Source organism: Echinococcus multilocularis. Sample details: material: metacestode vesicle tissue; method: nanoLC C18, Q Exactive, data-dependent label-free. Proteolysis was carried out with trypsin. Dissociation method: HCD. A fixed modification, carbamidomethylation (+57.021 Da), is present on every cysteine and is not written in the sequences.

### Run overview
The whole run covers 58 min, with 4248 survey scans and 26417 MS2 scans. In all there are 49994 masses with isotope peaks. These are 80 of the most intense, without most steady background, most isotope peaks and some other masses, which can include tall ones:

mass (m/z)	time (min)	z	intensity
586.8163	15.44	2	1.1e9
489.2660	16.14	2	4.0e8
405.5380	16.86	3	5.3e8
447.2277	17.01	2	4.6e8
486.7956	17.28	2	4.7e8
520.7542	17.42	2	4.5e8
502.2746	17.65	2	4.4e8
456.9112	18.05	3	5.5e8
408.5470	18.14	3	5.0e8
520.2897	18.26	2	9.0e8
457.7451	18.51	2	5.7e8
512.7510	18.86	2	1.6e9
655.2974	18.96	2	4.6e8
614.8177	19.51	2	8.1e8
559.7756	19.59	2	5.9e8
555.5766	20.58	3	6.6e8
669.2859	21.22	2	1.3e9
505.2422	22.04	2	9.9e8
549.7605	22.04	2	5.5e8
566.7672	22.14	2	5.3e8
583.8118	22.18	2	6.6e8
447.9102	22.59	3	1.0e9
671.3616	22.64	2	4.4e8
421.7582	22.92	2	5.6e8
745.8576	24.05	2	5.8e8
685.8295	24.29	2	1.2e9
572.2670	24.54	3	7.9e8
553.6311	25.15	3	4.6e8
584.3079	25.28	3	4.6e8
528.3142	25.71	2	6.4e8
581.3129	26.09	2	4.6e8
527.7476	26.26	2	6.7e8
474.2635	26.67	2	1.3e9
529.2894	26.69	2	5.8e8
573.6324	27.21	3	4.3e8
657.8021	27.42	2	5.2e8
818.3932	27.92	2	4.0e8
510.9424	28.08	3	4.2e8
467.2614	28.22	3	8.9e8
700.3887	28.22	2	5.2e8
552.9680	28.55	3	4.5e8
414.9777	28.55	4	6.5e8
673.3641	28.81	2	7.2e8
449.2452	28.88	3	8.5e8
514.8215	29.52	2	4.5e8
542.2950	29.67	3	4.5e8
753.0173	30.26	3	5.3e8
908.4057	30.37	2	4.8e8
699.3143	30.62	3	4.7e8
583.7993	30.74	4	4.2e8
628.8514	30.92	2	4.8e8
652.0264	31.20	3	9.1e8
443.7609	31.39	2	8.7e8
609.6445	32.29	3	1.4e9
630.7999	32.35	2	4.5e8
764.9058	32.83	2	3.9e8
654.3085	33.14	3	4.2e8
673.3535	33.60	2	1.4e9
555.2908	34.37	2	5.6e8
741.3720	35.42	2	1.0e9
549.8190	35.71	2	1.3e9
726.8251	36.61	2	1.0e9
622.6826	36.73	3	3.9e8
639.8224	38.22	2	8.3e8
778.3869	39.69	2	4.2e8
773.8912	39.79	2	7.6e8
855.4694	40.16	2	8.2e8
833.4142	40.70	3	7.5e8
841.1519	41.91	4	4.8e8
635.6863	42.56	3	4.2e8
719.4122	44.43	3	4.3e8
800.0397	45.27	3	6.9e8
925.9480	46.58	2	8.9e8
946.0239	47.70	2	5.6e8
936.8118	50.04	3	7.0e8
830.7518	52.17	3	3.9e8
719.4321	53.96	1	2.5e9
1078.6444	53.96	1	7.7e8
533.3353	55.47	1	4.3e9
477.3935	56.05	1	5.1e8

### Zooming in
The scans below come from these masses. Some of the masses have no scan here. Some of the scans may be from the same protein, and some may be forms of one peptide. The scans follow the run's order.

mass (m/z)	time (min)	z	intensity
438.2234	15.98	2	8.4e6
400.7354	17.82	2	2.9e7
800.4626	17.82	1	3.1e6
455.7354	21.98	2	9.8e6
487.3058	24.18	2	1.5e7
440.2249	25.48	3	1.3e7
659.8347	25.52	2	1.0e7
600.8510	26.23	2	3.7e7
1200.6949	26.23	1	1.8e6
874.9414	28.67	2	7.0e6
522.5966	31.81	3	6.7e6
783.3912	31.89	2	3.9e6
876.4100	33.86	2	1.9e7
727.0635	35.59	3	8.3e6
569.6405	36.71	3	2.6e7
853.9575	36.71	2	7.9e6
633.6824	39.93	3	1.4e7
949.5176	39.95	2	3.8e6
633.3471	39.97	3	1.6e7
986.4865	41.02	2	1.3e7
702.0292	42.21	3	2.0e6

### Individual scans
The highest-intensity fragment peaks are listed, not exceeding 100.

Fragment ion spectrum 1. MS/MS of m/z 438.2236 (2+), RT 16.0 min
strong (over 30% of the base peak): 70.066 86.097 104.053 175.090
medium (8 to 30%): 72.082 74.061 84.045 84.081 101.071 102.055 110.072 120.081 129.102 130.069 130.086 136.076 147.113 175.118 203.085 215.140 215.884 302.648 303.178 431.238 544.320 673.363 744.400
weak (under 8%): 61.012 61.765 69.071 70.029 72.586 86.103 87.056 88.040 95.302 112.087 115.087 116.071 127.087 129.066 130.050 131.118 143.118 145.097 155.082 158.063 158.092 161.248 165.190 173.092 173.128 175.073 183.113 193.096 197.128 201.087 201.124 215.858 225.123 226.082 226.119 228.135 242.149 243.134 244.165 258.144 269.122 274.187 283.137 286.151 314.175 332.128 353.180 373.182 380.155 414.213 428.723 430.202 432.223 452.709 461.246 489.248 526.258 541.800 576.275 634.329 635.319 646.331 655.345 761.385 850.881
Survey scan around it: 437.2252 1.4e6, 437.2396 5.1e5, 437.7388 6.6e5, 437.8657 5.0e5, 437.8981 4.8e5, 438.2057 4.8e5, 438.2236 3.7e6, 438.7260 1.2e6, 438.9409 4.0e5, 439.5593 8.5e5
Candidates, best first:
  MAELQQR - 99%
Peak identities:
* 86.097 = imm. L/I
* 104.053 = imm. M
* 175.090 = a2
* 175.118 = y1
* 203.085 = b2
* 673.363 = y5
* 544.320 = y4
* 744.400 = y6
* 84.045 = imm. E-18
* 101.071 = imm. Q
* 431.238 = y3
* 102.055 = imm. E
* 215.140 = int EL-28
* 303.178 = y2
* 201.087 = int AE
* 286.151 = y2-17
* 242.149 = int LQ
* 158.092 = y1-17
* 332.128 = b3
* 414.213 = y3-17
* 112.087 = imm. R-17
* 173.092 = int AE-28
* 225.123 = int EL-18
* 243.134 = int EL

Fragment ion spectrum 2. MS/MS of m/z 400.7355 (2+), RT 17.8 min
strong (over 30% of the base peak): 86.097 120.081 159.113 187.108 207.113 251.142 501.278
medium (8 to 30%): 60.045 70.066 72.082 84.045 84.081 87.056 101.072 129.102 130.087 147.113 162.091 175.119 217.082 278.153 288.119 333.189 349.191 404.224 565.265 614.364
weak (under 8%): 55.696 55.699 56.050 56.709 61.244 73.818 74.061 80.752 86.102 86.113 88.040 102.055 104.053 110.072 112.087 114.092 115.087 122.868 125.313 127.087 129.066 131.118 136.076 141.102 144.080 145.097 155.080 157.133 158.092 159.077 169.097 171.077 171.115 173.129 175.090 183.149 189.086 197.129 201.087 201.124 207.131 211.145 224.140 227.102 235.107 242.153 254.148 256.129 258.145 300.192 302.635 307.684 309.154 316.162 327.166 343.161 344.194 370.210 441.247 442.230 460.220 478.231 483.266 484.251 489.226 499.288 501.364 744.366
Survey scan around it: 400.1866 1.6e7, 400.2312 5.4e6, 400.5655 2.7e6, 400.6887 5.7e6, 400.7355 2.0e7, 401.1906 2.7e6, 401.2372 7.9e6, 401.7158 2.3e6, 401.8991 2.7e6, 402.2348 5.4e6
Candidates, best first:
  SVLPASAR - 99%
Peak identities:
* 86.097 = imm. L/I
* 159.113 = a2
* 501.278 = y5
* 187.108 = b2
* 251.142 = y5^2+
* 72.082 = imm. V
* 70.066 = imm. P
* 404.224 = y4
* 60.045 = a1
* 175.119 = y1
* 614.364 = y6
* 333.189 = y3
* 169.097 = b2-18
* 484.251 = y5-17
* 256.129 = int PAS
* 158.092 = y1-17
* 183.149 = int LP-28
* 327.166 = int PASA
* 211.145 = int LP
* 300.192 = b3
* 316.162 = y3-17
* 112.087 = imm. R-17
* 159.077 = int AS
* 307.684 = y6^2+
* 483.266 = y5-18

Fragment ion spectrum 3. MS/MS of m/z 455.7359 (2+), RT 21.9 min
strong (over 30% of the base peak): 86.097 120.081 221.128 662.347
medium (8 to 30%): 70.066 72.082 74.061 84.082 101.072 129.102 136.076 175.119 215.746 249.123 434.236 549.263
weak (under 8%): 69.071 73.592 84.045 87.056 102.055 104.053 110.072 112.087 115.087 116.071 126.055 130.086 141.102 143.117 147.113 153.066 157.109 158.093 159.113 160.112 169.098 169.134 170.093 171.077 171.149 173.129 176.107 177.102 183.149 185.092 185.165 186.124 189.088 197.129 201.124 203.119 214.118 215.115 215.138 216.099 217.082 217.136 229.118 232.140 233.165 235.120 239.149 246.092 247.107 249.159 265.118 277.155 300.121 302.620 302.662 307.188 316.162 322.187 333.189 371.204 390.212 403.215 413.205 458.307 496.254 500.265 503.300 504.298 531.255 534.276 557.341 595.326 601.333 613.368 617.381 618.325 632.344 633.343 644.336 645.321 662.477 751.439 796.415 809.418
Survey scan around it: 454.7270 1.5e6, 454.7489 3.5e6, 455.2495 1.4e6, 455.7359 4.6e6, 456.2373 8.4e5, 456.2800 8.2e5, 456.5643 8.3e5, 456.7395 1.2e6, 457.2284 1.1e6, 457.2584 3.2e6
Candidates, best first:
  TFLDTTGR - 99%
Peak identities:
* 221.128 = a2
* 86.097 = imm. L/I
* 662.347 = y6
* 120.081 = imm. F
* 434.236 = y4
* 549.263 = y5
* 249.123 = b2
* 175.119 = y1
* 74.061 = a1
* 158.093 = y1-17
* 201.124 = int LD-28
* 189.088 = int DT-28
* 229.118 = int LD
* 644.336 = y6-18
* 333.189 = y3
* 316.162 = y3-17
* 217.082 = int DT
* 215.115 = y2-17
* 232.140 = y2
* 809.418 = y7
* 112.087 = imm. R-17
* 531.255 = y5-18
* 645.321 = y6-17
* 157.109 = y1-18

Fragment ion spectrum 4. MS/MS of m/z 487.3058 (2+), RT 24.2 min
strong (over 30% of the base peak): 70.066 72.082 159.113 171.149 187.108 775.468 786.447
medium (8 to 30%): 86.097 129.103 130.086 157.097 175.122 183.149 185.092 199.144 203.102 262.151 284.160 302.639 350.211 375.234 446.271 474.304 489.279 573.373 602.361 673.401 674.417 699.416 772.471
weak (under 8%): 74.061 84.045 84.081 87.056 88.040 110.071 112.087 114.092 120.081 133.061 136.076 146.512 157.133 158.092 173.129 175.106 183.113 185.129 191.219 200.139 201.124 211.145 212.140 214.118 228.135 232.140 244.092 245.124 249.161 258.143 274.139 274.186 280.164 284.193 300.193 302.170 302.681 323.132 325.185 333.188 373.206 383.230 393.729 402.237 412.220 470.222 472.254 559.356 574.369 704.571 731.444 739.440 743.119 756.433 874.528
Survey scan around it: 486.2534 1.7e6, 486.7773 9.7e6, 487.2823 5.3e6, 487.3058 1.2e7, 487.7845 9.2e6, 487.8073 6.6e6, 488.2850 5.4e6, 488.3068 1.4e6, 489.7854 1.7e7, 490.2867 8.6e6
Candidates, best first:
  VVTTVVLSR - 99%
Peak identities:
* 72.082 = imm. V
* 171.149 = a2
* 775.468 = y7
* 86.097 = imm. L/I
* 474.304 = y4
* 199.144 = b2
* 674.417 = y6
* 175.122 = y1
* 284.160 = int VTT-18
* 375.234 = y3
* 573.373 = y5
* 262.151 = y2
* 245.124 = y2-17
* 74.061 = imm. T
* 874.528 = y8
* 158.092 = y1-17
* 300.193 = b3
* 112.087 = imm. R-17
* 383.230 = b4-18
* 302.170 = int VTT
Probably co-isolated: SVSPLNISR, 2+, precursor 486.78. Ions: b2 187.108, b3 274.139, y4 489.279, y5 602.361, y6 699.416, y7 786.447

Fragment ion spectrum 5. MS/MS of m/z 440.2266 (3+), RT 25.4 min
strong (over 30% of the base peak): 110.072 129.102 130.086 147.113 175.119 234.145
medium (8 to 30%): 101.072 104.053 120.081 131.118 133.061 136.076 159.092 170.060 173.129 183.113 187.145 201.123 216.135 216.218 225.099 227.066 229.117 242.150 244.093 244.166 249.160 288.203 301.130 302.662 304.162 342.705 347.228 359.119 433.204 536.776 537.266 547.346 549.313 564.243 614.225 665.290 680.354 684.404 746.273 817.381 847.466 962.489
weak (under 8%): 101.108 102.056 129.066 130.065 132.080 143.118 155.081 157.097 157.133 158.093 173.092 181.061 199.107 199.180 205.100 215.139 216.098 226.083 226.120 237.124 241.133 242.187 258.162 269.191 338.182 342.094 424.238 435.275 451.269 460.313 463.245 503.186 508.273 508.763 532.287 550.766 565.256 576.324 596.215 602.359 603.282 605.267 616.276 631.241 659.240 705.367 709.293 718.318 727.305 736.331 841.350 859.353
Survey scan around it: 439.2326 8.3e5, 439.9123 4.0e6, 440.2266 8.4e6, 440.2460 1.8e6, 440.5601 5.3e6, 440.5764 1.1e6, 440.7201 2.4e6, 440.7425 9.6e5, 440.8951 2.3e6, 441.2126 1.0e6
Candidates, best first:
  LDQDYHSLLSK - 99%
Peak identities:
* 129.102 = y1-18
* 234.145 = y2
* 110.072 = imm. H
* 147.113 = y1
* 130.086 = y1-17
* 201.123 = a2
* 136.076 = imm. Y
* 547.346 = y5
* 216.135 = y2-18
* 684.404 = y6
* 359.119 = int DQD
* 537.266 = y9-17^2+
* 229.117 = b2
* 962.489 = y8
* 101.072 = imm. Q
* 347.228 = y3
* 536.776 = y9-18^2+
* 342.705 = y6^2+
* 847.466 = y7
* 841.350 = b7-18
* 338.182 = int HSL
* 424.238 = y7^2+
* 460.313 = y4
* 451.269 = int HSLL
* 859.353 = b7
* 101.108 = imm. K
* 503.186 = int DYHS

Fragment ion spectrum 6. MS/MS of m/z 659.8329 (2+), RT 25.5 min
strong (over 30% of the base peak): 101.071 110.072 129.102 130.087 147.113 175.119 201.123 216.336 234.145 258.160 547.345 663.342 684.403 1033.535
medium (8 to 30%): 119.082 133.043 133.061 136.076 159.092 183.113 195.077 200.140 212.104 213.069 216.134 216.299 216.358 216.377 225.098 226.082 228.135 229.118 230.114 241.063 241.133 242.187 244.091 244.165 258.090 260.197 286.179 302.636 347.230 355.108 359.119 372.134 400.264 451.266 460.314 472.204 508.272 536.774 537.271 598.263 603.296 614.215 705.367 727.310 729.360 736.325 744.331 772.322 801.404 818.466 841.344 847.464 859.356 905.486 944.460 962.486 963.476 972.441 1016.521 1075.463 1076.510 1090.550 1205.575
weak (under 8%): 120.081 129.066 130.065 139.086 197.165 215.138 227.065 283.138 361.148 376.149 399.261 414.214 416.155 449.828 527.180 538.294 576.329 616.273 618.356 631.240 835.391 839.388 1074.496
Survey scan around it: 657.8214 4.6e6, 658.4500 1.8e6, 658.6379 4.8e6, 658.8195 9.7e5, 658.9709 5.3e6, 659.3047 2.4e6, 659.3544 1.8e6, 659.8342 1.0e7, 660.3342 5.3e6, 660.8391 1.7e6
Same neutral mass as scan 5, at another charge and at about the same time. Shared peaks include scan 5's y1, y2, y3, y4, y5, y6, y7 and y8.
Candidates, best first:
  LDQDYHSLLSK - 99%
Peak identities:
* 129.102 = y1-18
* 234.145 = y2
* 147.113 = y1
* 110.072 = imm. H
* 101.071 = imm. Q
* 201.123 = a2
* 130.087 = y1-17
* 547.345 = y5
* 684.403 = y6
* 451.266 = int HSLL
* 537.271 = y9-17^2+
* 216.134 = y2-18
* 962.486 = y8
* 347.230 = y3
* 972.441 = b8
* 229.118 = b2
* 847.464 = y7
* 603.296 = y10^2+
* 859.356 = b7
* 536.774 = y9-18^2+
* 359.119 = int DQD
* 841.344 = b7-18
* 1090.550 = y9
* 136.076 = imm. Y
* 1205.575 = y10
* 460.314 = y4
* 472.204 = b4
* 772.322 = b6
* 744.331 = a6
* 416.155 = int DYH

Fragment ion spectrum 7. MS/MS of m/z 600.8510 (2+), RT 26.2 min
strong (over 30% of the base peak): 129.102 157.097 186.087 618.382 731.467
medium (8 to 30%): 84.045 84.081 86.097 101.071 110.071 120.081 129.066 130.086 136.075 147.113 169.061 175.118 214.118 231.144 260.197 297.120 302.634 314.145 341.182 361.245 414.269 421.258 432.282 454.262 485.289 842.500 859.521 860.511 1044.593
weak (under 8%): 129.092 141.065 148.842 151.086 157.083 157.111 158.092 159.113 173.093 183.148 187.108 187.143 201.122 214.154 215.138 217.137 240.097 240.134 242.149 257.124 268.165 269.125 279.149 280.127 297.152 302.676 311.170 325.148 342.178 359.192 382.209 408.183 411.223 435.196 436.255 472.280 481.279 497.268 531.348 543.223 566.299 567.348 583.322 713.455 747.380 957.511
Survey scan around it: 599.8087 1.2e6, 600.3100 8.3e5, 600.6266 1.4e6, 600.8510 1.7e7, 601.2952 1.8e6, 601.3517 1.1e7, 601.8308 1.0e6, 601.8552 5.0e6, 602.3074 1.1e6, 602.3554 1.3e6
Candidates, best first:
  GVGQQISVATIK - 99%
Peak identities:
* 129.102 = a2
* 618.382 = y6
* 157.097 = b2
* 731.467 = y7
* 186.087 = int GQ
* 859.521 = y8
* 432.282 = y4
* 86.097 = imm. L/I
* 101.071 = imm. Q
* 361.245 = y3
* 147.113 = y1
* 314.145 = int GQQ
* 421.258 = y8-18^2+
* 842.500 = y8-17
* 485.289 = y9-18^2+
* 84.081 = imm. K-17
* 84.045 = imm. Q-17
* 1044.593 = y10
* 260.197 = y2
* 130.086 = y1-17
* 414.269 = y4-18
* 214.118 = b3
* 531.348 = y5
* 242.149 = int QI
* 359.192 = int SVAT
* 342.178 = b4
* 713.455 = y7-18
* 201.122 = int IS
* 583.322 = b6
* 187.143 = int TI-28
* 214.154 = int QI-28
* 257.124 = int QQ
* 566.299 = b6-17
* 325.148 = b4-17
* 173.093 = int AT
* 187.108 = int SV
* 215.138 = int TI
* 159.113 = int SV-28
* 158.092 = int GQ-28

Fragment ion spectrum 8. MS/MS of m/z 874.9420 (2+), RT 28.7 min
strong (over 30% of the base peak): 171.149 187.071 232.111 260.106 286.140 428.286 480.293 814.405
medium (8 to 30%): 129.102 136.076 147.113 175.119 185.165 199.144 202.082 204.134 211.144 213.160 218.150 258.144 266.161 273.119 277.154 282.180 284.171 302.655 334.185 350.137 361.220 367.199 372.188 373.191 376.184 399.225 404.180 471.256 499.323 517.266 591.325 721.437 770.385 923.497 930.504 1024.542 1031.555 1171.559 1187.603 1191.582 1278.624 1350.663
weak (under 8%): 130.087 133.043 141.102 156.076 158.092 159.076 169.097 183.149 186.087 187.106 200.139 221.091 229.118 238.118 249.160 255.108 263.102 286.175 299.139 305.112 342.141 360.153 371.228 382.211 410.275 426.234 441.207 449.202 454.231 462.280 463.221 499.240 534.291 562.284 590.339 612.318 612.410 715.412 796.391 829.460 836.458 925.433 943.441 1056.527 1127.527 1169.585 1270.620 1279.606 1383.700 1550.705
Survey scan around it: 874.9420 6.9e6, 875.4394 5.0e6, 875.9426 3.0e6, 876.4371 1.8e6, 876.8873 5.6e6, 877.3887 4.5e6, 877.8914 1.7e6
Candidates, best first:
  GEVLYYTSDIQPVHK - 90%
Peak identities:
* 286.140 = b3
* 480.293 = y4
* 187.071 = b2
* 1024.542 = y9
* 1187.603 = y10
* 284.171 = y2
* 1350.663 = y11
* 136.076 = imm. Y
* 147.113 = y1
* 923.497 = y8
* 129.102 = y1-18
* 258.144 = a3
* 266.161 = y2-18
* 721.437 = y6
* 399.225 = b4
* 334.185 = int PVH
* 591.325 = y5-17
* 159.076 = a2
* 130.087 = y1-17
* 371.228 = a4
* 462.280 = y4-18
* 562.284 = b5
* 534.291 = a5
* 836.458 = y7
* 1169.585 = y10-18
* 454.231 = int DIQP

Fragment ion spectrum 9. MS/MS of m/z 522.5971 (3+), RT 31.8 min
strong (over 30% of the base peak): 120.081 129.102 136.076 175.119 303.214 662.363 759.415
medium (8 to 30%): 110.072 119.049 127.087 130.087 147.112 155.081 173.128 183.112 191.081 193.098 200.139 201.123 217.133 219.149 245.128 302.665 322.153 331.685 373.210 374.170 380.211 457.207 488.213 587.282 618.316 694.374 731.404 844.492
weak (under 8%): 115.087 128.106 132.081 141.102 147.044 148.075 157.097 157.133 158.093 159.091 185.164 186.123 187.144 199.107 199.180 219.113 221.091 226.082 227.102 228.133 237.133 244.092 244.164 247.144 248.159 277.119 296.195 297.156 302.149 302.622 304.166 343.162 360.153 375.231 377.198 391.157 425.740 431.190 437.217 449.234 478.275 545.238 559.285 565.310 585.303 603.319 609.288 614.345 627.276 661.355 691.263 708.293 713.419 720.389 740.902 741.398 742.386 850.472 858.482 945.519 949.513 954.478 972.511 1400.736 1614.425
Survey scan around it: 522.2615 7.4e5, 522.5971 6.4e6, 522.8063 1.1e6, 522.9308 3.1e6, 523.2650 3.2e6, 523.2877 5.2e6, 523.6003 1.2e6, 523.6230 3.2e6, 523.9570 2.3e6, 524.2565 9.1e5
Candidates, best first:
  YGPFENVPPFDKR - 99%
Peak identities:
* 136.076 = imm. Y
* 303.214 = y2
* 120.081 = imm. F
* 759.415 = y6
* 662.363 = y5
* 175.119 = y1
* 217.133 = int PF-28
* 380.211 = y6^2+
* 488.213 = int PFEN
* 245.128 = int PF
* 331.685 = y5^2+
* 587.282 = int PFENV
* 374.170 = int PFE
* 457.207 = int PPFD
* 155.081 = int GP
* 193.098 = a2
* 127.087 = int GP-28
* 565.310 = y4
* 244.092 = int EN
* 221.091 = b2
* 585.303 = int PPFDK
* 858.482 = y7
* 302.149 = int GPF
* 431.190 = int GPFE
* 360.153 = int PFD
* 277.119 = int FE
* 449.234 = y11^3+
* 226.082 = int EN-18
* 741.398 = y6-18
* 742.386 = y6-17
* 158.093 = y1-17
* 708.293 = b6
* 343.162 = int ENV
Probably co-isolated: VFGVTDVHVLQPEK, 3+, precursor 523.29. Ions: y1 147.112, b2 247.144, b3 304.166, y3 373.210, y6 713.419, y7 850.472

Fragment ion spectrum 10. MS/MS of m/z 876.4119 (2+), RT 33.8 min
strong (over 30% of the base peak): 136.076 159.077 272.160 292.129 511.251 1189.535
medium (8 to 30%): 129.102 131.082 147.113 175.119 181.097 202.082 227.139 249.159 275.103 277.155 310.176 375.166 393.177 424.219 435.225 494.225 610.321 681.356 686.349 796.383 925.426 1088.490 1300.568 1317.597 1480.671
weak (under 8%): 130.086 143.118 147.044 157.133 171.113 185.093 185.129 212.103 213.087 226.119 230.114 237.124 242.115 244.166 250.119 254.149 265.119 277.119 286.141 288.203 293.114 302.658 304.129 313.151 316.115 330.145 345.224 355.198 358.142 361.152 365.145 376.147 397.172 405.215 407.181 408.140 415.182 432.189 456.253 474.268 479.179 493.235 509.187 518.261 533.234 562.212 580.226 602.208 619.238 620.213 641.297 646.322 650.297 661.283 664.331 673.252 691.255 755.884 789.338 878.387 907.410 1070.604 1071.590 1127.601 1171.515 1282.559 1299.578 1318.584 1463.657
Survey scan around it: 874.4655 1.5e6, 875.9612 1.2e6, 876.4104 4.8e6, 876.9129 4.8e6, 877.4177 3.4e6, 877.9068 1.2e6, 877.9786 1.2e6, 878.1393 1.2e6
Candidates, best first:
  SAIYQTYEDAVSNYK - 99%
Peak identities:
* 136.076 = imm. Y
* 272.160 = b3
* 511.251 = y4
* 1189.535 = y10
* 292.129 = int YQ
* 159.077 = b2
* 1088.490 = y9
* 796.383 = y7
* 925.426 = y8
* 681.356 = y6
* 129.102 = y1-18
* 310.176 = y2
* 610.321 = y5
* 249.159 = int IY-28
* 147.113 = y1
* 424.219 = y3
* 1300.568 = y11-17
* 131.082 = a2
* 202.082 = int SN
* 375.166 = int YQT-18
* 494.225 = y4-17
* 1317.597 = y11
* 275.103 = int YE-18
* 393.177 = int YQT
* 435.225 = b4
* 277.155 = int IY
* 1480.671 = y12
* 130.086 = y1-17
* 230.114 = int QT
* 212.103 = int QT-18
* 244.166 = a3
* 408.140 = int YED
* 254.149 = b3-18
* 157.133 = int AI-28
* 650.297 = y11-18^2+
* 265.119 = int TY
* 237.124 = int TY-28
* 185.129 = int AI
* 907.410 = y8-18
* 171.113 = int AV
* 293.114 = int YE
* 1299.578 = y11-18
* 286.141 = int DAV
* 405.215 = int IYQ
* 365.145 = int SNY
* 479.179 = int YEDA
* 509.187 = int TYED
* 316.115 = int EDA
* 664.331 = b6
* 143.118 = int AV-28
* 415.182 = int EDAV
* 646.322 = b6-18

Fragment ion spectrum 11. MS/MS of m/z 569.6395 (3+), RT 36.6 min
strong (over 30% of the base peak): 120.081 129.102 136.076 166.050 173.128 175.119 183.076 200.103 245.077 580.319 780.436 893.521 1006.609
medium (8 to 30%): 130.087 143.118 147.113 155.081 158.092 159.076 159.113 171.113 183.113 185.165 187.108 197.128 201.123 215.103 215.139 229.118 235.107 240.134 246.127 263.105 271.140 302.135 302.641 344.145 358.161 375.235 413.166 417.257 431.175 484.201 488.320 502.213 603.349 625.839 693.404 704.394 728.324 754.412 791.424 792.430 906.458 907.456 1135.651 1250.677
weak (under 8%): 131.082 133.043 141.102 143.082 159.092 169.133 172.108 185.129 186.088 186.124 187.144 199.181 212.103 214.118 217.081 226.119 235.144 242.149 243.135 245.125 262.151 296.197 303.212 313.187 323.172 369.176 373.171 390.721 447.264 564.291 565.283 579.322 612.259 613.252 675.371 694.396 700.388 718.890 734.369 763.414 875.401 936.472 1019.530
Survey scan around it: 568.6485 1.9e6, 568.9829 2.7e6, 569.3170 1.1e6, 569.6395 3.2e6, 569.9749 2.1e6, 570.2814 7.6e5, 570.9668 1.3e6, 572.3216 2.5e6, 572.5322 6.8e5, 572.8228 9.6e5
Candidates, best first:
  AQASVDEILSLYNKR - 99%
Peak identities:
* 780.436 = y6
* 893.521 = y7
* 200.103 = b2
* 183.076 = b2-17
* 175.119 = y1
* 580.319 = y4
* 245.077 = int DE
* 136.076 = imm. Y
* 173.128 = int LS-28
* 1006.609 = y8
* 693.404 = y5
* 201.123 = int LS
* 159.113 = int SV-28
* 1250.677 = y10
* 358.161 = int DEI
* 159.076 = int AS
* 302.135 = int SVD
* 625.839 = y10^2+
* 215.139 = int EI-28
* 187.108 = int SV
* 1135.651 = y9
* 431.175 = int SVDE
* 754.412 = y13^2+
* 344.145 = int VDE
* 417.257 = y3
* 271.140 = b3
* 158.092 = y1-17
* 215.103 = int VD
* 183.113 = int LS-18
* 447.264 = y7^2+
* 172.108 = a2
* 763.414 = y6-17
* 675.371 = y11^2+
* 390.721 = y6^2+
* 303.212 = y2
* 131.082 = int AS-28
* 243.135 = int EI
* 373.171 = int ASVD
* 217.081 = int DE-28
* 718.890 = y12^2+

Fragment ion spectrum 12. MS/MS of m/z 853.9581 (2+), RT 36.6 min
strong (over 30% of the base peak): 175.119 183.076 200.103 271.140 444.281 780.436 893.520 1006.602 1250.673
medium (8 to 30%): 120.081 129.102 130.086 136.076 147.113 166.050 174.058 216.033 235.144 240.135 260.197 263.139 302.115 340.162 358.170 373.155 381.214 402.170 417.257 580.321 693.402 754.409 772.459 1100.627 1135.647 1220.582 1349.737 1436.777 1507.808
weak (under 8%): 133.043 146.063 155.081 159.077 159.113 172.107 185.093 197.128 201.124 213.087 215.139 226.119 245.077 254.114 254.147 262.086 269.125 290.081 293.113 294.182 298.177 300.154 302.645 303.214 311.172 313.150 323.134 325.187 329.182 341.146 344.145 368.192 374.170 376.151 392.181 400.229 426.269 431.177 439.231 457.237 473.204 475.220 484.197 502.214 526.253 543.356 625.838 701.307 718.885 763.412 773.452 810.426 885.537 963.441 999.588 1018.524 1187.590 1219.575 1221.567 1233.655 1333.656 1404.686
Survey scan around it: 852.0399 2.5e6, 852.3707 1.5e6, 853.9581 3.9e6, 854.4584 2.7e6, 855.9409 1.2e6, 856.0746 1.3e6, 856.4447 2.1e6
The same neutral mass as scan 11, at another charge and at about the same time. The peaks in common include that scan's y6, y7, y8, y9, y10, y10^2+, y12^2+ and y13^2+.
Candidates, best first:
  AQASVDEILSLYNKR - 99%
Peak identities:
* 200.103 = b2
* 1250.673 = y10
* 893.520 = y7
* 780.436 = y6
* 271.140 = b3
* 183.076 = b2-17
* 1006.602 = y8
* 175.119 = y1
* 1135.647 = y9
* 136.076 = imm. Y
* 1507.808 = y13
* 580.321 = y4
* 1436.777 = y12
* 340.162 = b4-18
* 1349.737 = y11
* 693.402 = y5
* 358.170 = b4
* 417.257 = y3
* 754.409 = y13^2+
* 439.231 = b5-18
* 1233.655 = y10-17
* 245.077 = int DE
* 718.885 = y12^2+
* 172.107 = a2
* 303.214 = y2
* 201.124 = int LS
* 159.077 = int AS
* 254.114 = b3-17
* 625.838 = y10^2+
* 431.177 = int SVDE
* 763.412 = y6-17
* 457.237 = b5
* 701.307 = b7
* 1404.686 = b13
* 341.146 = b4-17
* 344.145 = int VDE
* 400.229 = y3-17

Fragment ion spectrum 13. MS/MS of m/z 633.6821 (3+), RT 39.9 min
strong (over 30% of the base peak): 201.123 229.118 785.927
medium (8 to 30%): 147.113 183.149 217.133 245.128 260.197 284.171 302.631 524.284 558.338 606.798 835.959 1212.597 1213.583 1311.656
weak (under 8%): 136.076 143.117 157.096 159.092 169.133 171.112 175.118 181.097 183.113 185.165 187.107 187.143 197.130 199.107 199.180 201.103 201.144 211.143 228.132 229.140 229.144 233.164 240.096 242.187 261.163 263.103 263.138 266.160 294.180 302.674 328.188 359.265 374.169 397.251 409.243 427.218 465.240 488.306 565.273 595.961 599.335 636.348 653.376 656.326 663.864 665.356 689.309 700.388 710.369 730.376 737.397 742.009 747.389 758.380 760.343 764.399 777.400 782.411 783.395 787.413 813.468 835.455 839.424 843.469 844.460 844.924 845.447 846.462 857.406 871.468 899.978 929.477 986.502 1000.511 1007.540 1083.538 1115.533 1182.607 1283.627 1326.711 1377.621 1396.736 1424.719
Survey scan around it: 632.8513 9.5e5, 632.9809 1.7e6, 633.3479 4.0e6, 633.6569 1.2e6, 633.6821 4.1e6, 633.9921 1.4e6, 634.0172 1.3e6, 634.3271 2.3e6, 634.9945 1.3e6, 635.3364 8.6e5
Candidates, best first:
  VEVPFEVERLPDEVLK selected as M+1 - 99%
Peak identities:
* 229.118 = b2
* 201.123 = a2
* 785.927 = y13^2+
* 147.113 = y1
* 260.197 = y2
* 217.133 = int PF-28
* 524.284 = y13^3+
* 183.149 = int LP-28
* 835.959 = y14^2+ iso1
* 245.128 = int PF
* 737.397 = y12^2+
* 782.411 = b7-18
* 663.864 = y11^2+
* 835.455 = y14^2+
* 211.143 = int LP
* 488.306 = y4
* 374.169 = int PFE
* 700.388 = y6
* 169.133 = int VP-28
* 359.265 = y3
* 929.477 = b8
* 758.380 = int PFEVER
* 242.187 = y2-18
* 328.188 = b3
* 899.978 = y15^2+
* 1326.711 = y11
* 813.468 = y7
* 197.130 = int VP
* 599.335 = y10^2+
* 777.400 = y13-17^2+

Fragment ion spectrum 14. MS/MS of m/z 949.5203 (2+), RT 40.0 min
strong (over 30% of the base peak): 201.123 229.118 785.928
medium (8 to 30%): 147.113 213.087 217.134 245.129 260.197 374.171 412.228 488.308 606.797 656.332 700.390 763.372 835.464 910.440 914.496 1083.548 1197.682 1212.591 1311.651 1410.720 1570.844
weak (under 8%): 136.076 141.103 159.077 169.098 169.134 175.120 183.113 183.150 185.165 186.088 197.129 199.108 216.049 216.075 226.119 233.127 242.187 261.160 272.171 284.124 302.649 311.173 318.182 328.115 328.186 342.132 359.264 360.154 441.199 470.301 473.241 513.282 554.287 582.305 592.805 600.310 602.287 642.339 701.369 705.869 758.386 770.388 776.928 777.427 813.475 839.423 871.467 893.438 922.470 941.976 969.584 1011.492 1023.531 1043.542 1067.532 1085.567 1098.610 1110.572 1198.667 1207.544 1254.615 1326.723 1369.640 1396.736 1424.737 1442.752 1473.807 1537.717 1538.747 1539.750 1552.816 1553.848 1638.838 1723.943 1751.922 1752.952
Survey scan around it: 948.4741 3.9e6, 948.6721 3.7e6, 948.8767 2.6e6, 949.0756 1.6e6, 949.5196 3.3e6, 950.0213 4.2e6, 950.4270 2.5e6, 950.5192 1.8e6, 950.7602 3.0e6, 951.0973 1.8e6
Candidates, best first:
  VEVPFEVERLPDEVLK - 99%
Peak identities:
* 229.118 = b2
* 785.928 = y13^2+
* 201.123 = a2
* 1570.844 = y13
* 147.113 = y1
* 260.197 = y2
* 835.464 = y14^2+
* 1410.720 = b12
* 488.308 = y4
* 374.171 = int PFE
* 217.134 = int PF-28
* 213.087 = int PD
* 700.390 = y6
* 245.129 = int PF
* 1197.682 = y10
* 1198.667 = b10
* 328.186 = b3
* 359.264 = y3
* 1539.750 = b13
* 1638.838 = b14
* 473.241 = int EVPF
* 969.584 = y8
* 1326.723 = y11
* 1085.567 = b9
* 1473.807 = y12
* 1098.610 = y9
* 342.132 = int PDE
* 169.134 = int VP-28
* 242.187 = y2-18
* 1751.922 = b15
* 441.199 = int PDEV
* 197.129 = int VP
* 705.869 = b12^2+
* 758.386 = int PFEVER
* 777.427 = y13-17^2+
* 776.928 = y13-18^2+
* 770.388 = b13^2+
* 554.287 = b5-18
* 470.301 = y4-18
* 1553.848 = y13-17
* 813.475 = y7
* 1552.816 = y13-18

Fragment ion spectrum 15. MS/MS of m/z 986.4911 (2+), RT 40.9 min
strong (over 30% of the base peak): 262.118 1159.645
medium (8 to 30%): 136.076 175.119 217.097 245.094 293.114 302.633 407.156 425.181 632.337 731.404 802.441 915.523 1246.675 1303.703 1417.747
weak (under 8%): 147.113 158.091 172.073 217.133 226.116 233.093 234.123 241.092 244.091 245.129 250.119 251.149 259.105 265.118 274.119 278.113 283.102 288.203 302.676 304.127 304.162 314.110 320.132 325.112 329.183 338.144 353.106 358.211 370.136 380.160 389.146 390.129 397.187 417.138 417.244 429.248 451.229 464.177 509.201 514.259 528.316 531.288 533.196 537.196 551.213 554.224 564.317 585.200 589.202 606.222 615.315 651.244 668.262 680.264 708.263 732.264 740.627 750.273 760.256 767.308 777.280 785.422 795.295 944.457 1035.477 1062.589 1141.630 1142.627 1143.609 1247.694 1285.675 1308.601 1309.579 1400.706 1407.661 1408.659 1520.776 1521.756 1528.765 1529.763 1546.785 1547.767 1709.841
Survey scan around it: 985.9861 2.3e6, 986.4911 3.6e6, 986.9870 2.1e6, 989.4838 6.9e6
Candidates, best first:
  FNYENGSPFLAVTNLER selected as M+1 - 90%
Peak identities:
* 1159.645 = y10
* 262.118 = b2
* 802.441 = y7
* 632.337 = y5
* 136.076 = imm. Y
* 731.404 = y6
* 1303.703 = y12
* 1417.747 = y13
* 175.119 = y1
* 915.523 = y8
* 1246.675 = y11
* 425.181 = b3
* 293.114 = int YE
* 407.156 = int NYE
* 245.094 = b2-17
* 1546.785 = y14
* 531.288 = y4
* 217.133 = int PF-28
* 358.211 = int PFL
* 1062.589 = y9
* 245.129 = int PF
* 250.119 = int NY-28
* 234.123 = a2
* 278.113 = int NY
* 429.248 = int PFLA
* 417.244 = y3
* 265.118 = int YE-28
* 304.162 = y2
* 795.295 = b7-17
* 1400.706 = y13-17
* 1142.627 = y10-17
* 537.196 = b4-17
* 554.224 = b4
* 708.263 = b6-17
* 464.177 = int YENG
* 651.244 = b5-17
* 1709.841 = y15
* 528.316 = int PFLAV
* 1529.763 = y14-17
* 1141.630 = y10-18
* 514.259 = y4-17
* 785.422 = y7-17
* 241.092 = int NGS-18
* 259.105 = int NGS
* 172.073 = int NG
* 1285.675 = y12-18
* 389.146 = int NYE-18
* 615.315 = y5-17
* 244.091 = int EN
* 668.262 = b5
* 1528.765 = y14-18
* 158.091 = y1-17
* 329.183 = int TNL
* 397.187 = a3

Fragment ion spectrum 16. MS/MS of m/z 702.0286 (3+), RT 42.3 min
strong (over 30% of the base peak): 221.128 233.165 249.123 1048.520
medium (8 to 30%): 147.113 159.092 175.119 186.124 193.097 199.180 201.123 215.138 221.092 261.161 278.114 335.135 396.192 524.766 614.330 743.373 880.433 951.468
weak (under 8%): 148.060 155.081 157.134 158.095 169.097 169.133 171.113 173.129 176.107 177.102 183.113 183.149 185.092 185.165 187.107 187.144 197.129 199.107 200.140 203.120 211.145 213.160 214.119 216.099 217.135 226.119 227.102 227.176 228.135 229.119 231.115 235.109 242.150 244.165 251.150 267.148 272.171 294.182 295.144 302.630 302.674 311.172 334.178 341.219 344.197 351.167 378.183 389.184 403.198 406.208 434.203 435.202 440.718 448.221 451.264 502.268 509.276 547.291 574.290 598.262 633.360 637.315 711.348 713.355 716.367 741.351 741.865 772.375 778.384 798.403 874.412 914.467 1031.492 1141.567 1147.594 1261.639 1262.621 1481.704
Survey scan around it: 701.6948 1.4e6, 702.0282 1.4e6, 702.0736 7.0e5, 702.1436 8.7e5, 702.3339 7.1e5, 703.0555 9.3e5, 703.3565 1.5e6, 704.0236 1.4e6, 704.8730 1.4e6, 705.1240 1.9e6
Candidates, best first:
  TFFILGYNVPAHEYLYR selected as M+1 - 98%
Peak identities:
* 1048.520 = y8
* 221.128 = a2
* 249.123 = b2
* 233.165 = int FI-28
* 396.192 = b3
* 175.119 = y1
* 335.135 = int GYN
* 193.097 = int GY-28
* 261.161 = int FI
* 524.766 = y8^2+
* 614.330 = y4
* 278.114 = int YN
* 199.180 = int IL-28
* 186.124 = int NV-28
* 221.092 = int GY
* 743.373 = y5
* 880.433 = y6
* 951.468 = y7
* 197.129 = int VP
* 440.718 = y6^2+
* 448.221 = int LGYN
* 1147.594 = y9
* 1261.639 = y10
* 741.351 = y12^2+
* 169.133 = int VP-28
* 227.176 = int IL
* 434.203 = int GYNV
* 295.144 = int FF
* 169.097 = int PA
* 171.113 = int LG
* 1481.704 = y12
* 214.119 = int NV
* 267.148 = int FF-28
* 1031.492 = y8-17
* 231.115 = b2-18
* 509.276 = b4
* 158.095 = y1-17
* 435.202 = int PAHE
* 574.290 = y9^2+
* 451.264 = y3
* 711.348 = int PAHEYL
* 311.172 = int NVP
* 334.178 = int LGY
* 598.262 = int PAHEY
* 378.183 = b3-18

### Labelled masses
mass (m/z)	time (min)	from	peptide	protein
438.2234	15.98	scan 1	MAELQQR	Dolichyl-diphosphooligosaccharide--protein glycosyltransferase subunit 1 (A0A068YBT8)
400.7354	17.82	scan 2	SVLPASAR	Dolichyl-diphosphooligosaccharide--protein glycosyltransferase subunit 1 (A0A068YBT8)
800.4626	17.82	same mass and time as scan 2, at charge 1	SVLPASAR	Dolichyl-diphosphooligosaccharide--protein glycosyltransferase subunit 1 (A0A068YBT8)
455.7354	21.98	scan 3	TFLDTTGR	Dolichyl-diphosphooligosaccharide--protein glycosyltransferase subunit 1 (A0A068YBT8)
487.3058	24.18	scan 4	VVTTVVLSR	Dolichyl-diphosphooligosaccharide--protein glycosyltransferase subunit 1 (A0A068YBT8)
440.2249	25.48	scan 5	LDQDYHSLLSK	Dolichyl-diphosphooligosaccharide--protein glycosyltransferase subunit 1 (A0A068YBT8)
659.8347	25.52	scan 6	LDQDYHSLLSK	Dolichyl-diphosphooligosaccharide--protein glycosyltransferase subunit 1 (A0A068YBT8)
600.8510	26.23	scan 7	GVGQQISVATIK	Dolichyl-diphosphooligosaccharide--protein glycosyltransferase subunit 1 (A0A068YBT8)
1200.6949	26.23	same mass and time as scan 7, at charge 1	GVGQQISVATIK	Dolichyl-diphosphooligosaccharide--protein glycosyltransferase subunit 1 (A0A068YBT8)
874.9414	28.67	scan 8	GEVLYYTSDIQPVHK	Dolichyl-diphosphooligosaccharide--protein glycosyltransferase subunit 1 (A0A068YBT8)
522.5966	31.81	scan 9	YGPFENVPPFDKR	Dolichyl-diphosphooligosaccharide--protein glycosyltransferase subunit 1 (A0A068YBT8)
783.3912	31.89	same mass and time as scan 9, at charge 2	YGPFENVPPFDKR	Dolichyl-diphosphooligosaccharide--protein glycosyltransferase subunit 1 (A0A068YBT8)
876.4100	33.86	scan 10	SAIYQTYEDAVSNYK	Dolichyl-diphosphooligosaccharide--protein glycosyltransferase subunit 1 (A0A068YBT8)
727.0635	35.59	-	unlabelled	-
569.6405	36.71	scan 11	AQASVDEILSLYNKR	Dolichyl-diphosphooligosaccharide--protein glycosyltransferase subunit 1 (A0A068YBT8)
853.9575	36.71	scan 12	AQASVDEILSLYNKR	Dolichyl-diphosphooligosaccharide--protein glycosyltransferase subunit 1 (A0A068YBT8)
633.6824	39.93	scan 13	VEVPFEVERLPDEVLK selected as M+1	Dolichyl-diphosphooligosaccharide--protein glycosyltransferase subunit 1 (A0A068YBT8)
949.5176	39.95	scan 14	VEVPFEVERLPDEVLK	Dolichyl-diphosphooligosaccharide--protein glycosyltransferase subunit 1 (A0A068YBT8)
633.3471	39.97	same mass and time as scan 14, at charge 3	VEVPFEVERLPDEVLK	Dolichyl-diphosphooligosaccharide--protein glycosyltransferase subunit 1 (A0A068YBT8)
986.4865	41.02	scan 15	FNYENGSPFLAVTNLER selected as M+1	Dolichyl-diphosphooligosaccharide--protein glycosyltransferase subunit 1 (A0A068YBT8)
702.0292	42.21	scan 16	TFFILGYNVPAHEYLYR selected as M+1	Dolichyl-diphosphooligosaccharide--protein glycosyltransferase subunit 1 (A0A068YBT8)

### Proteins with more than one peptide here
- Scans 1, 2, 3, 4, 5, 6, 7, 8, 9, 10, 11, 12, 13, 14, 15 and 16: 13 peptides of Dolichyl-diphosphooligosaccharide--protein glycosyltransferase subunit 1 (EmuJ_000996800, A0A068YBT8). These scans cover residues 150-173, 180-192, 196-212, 249-268, 307-323, 362-385, 447-483 and 533-543 of its 586 residues.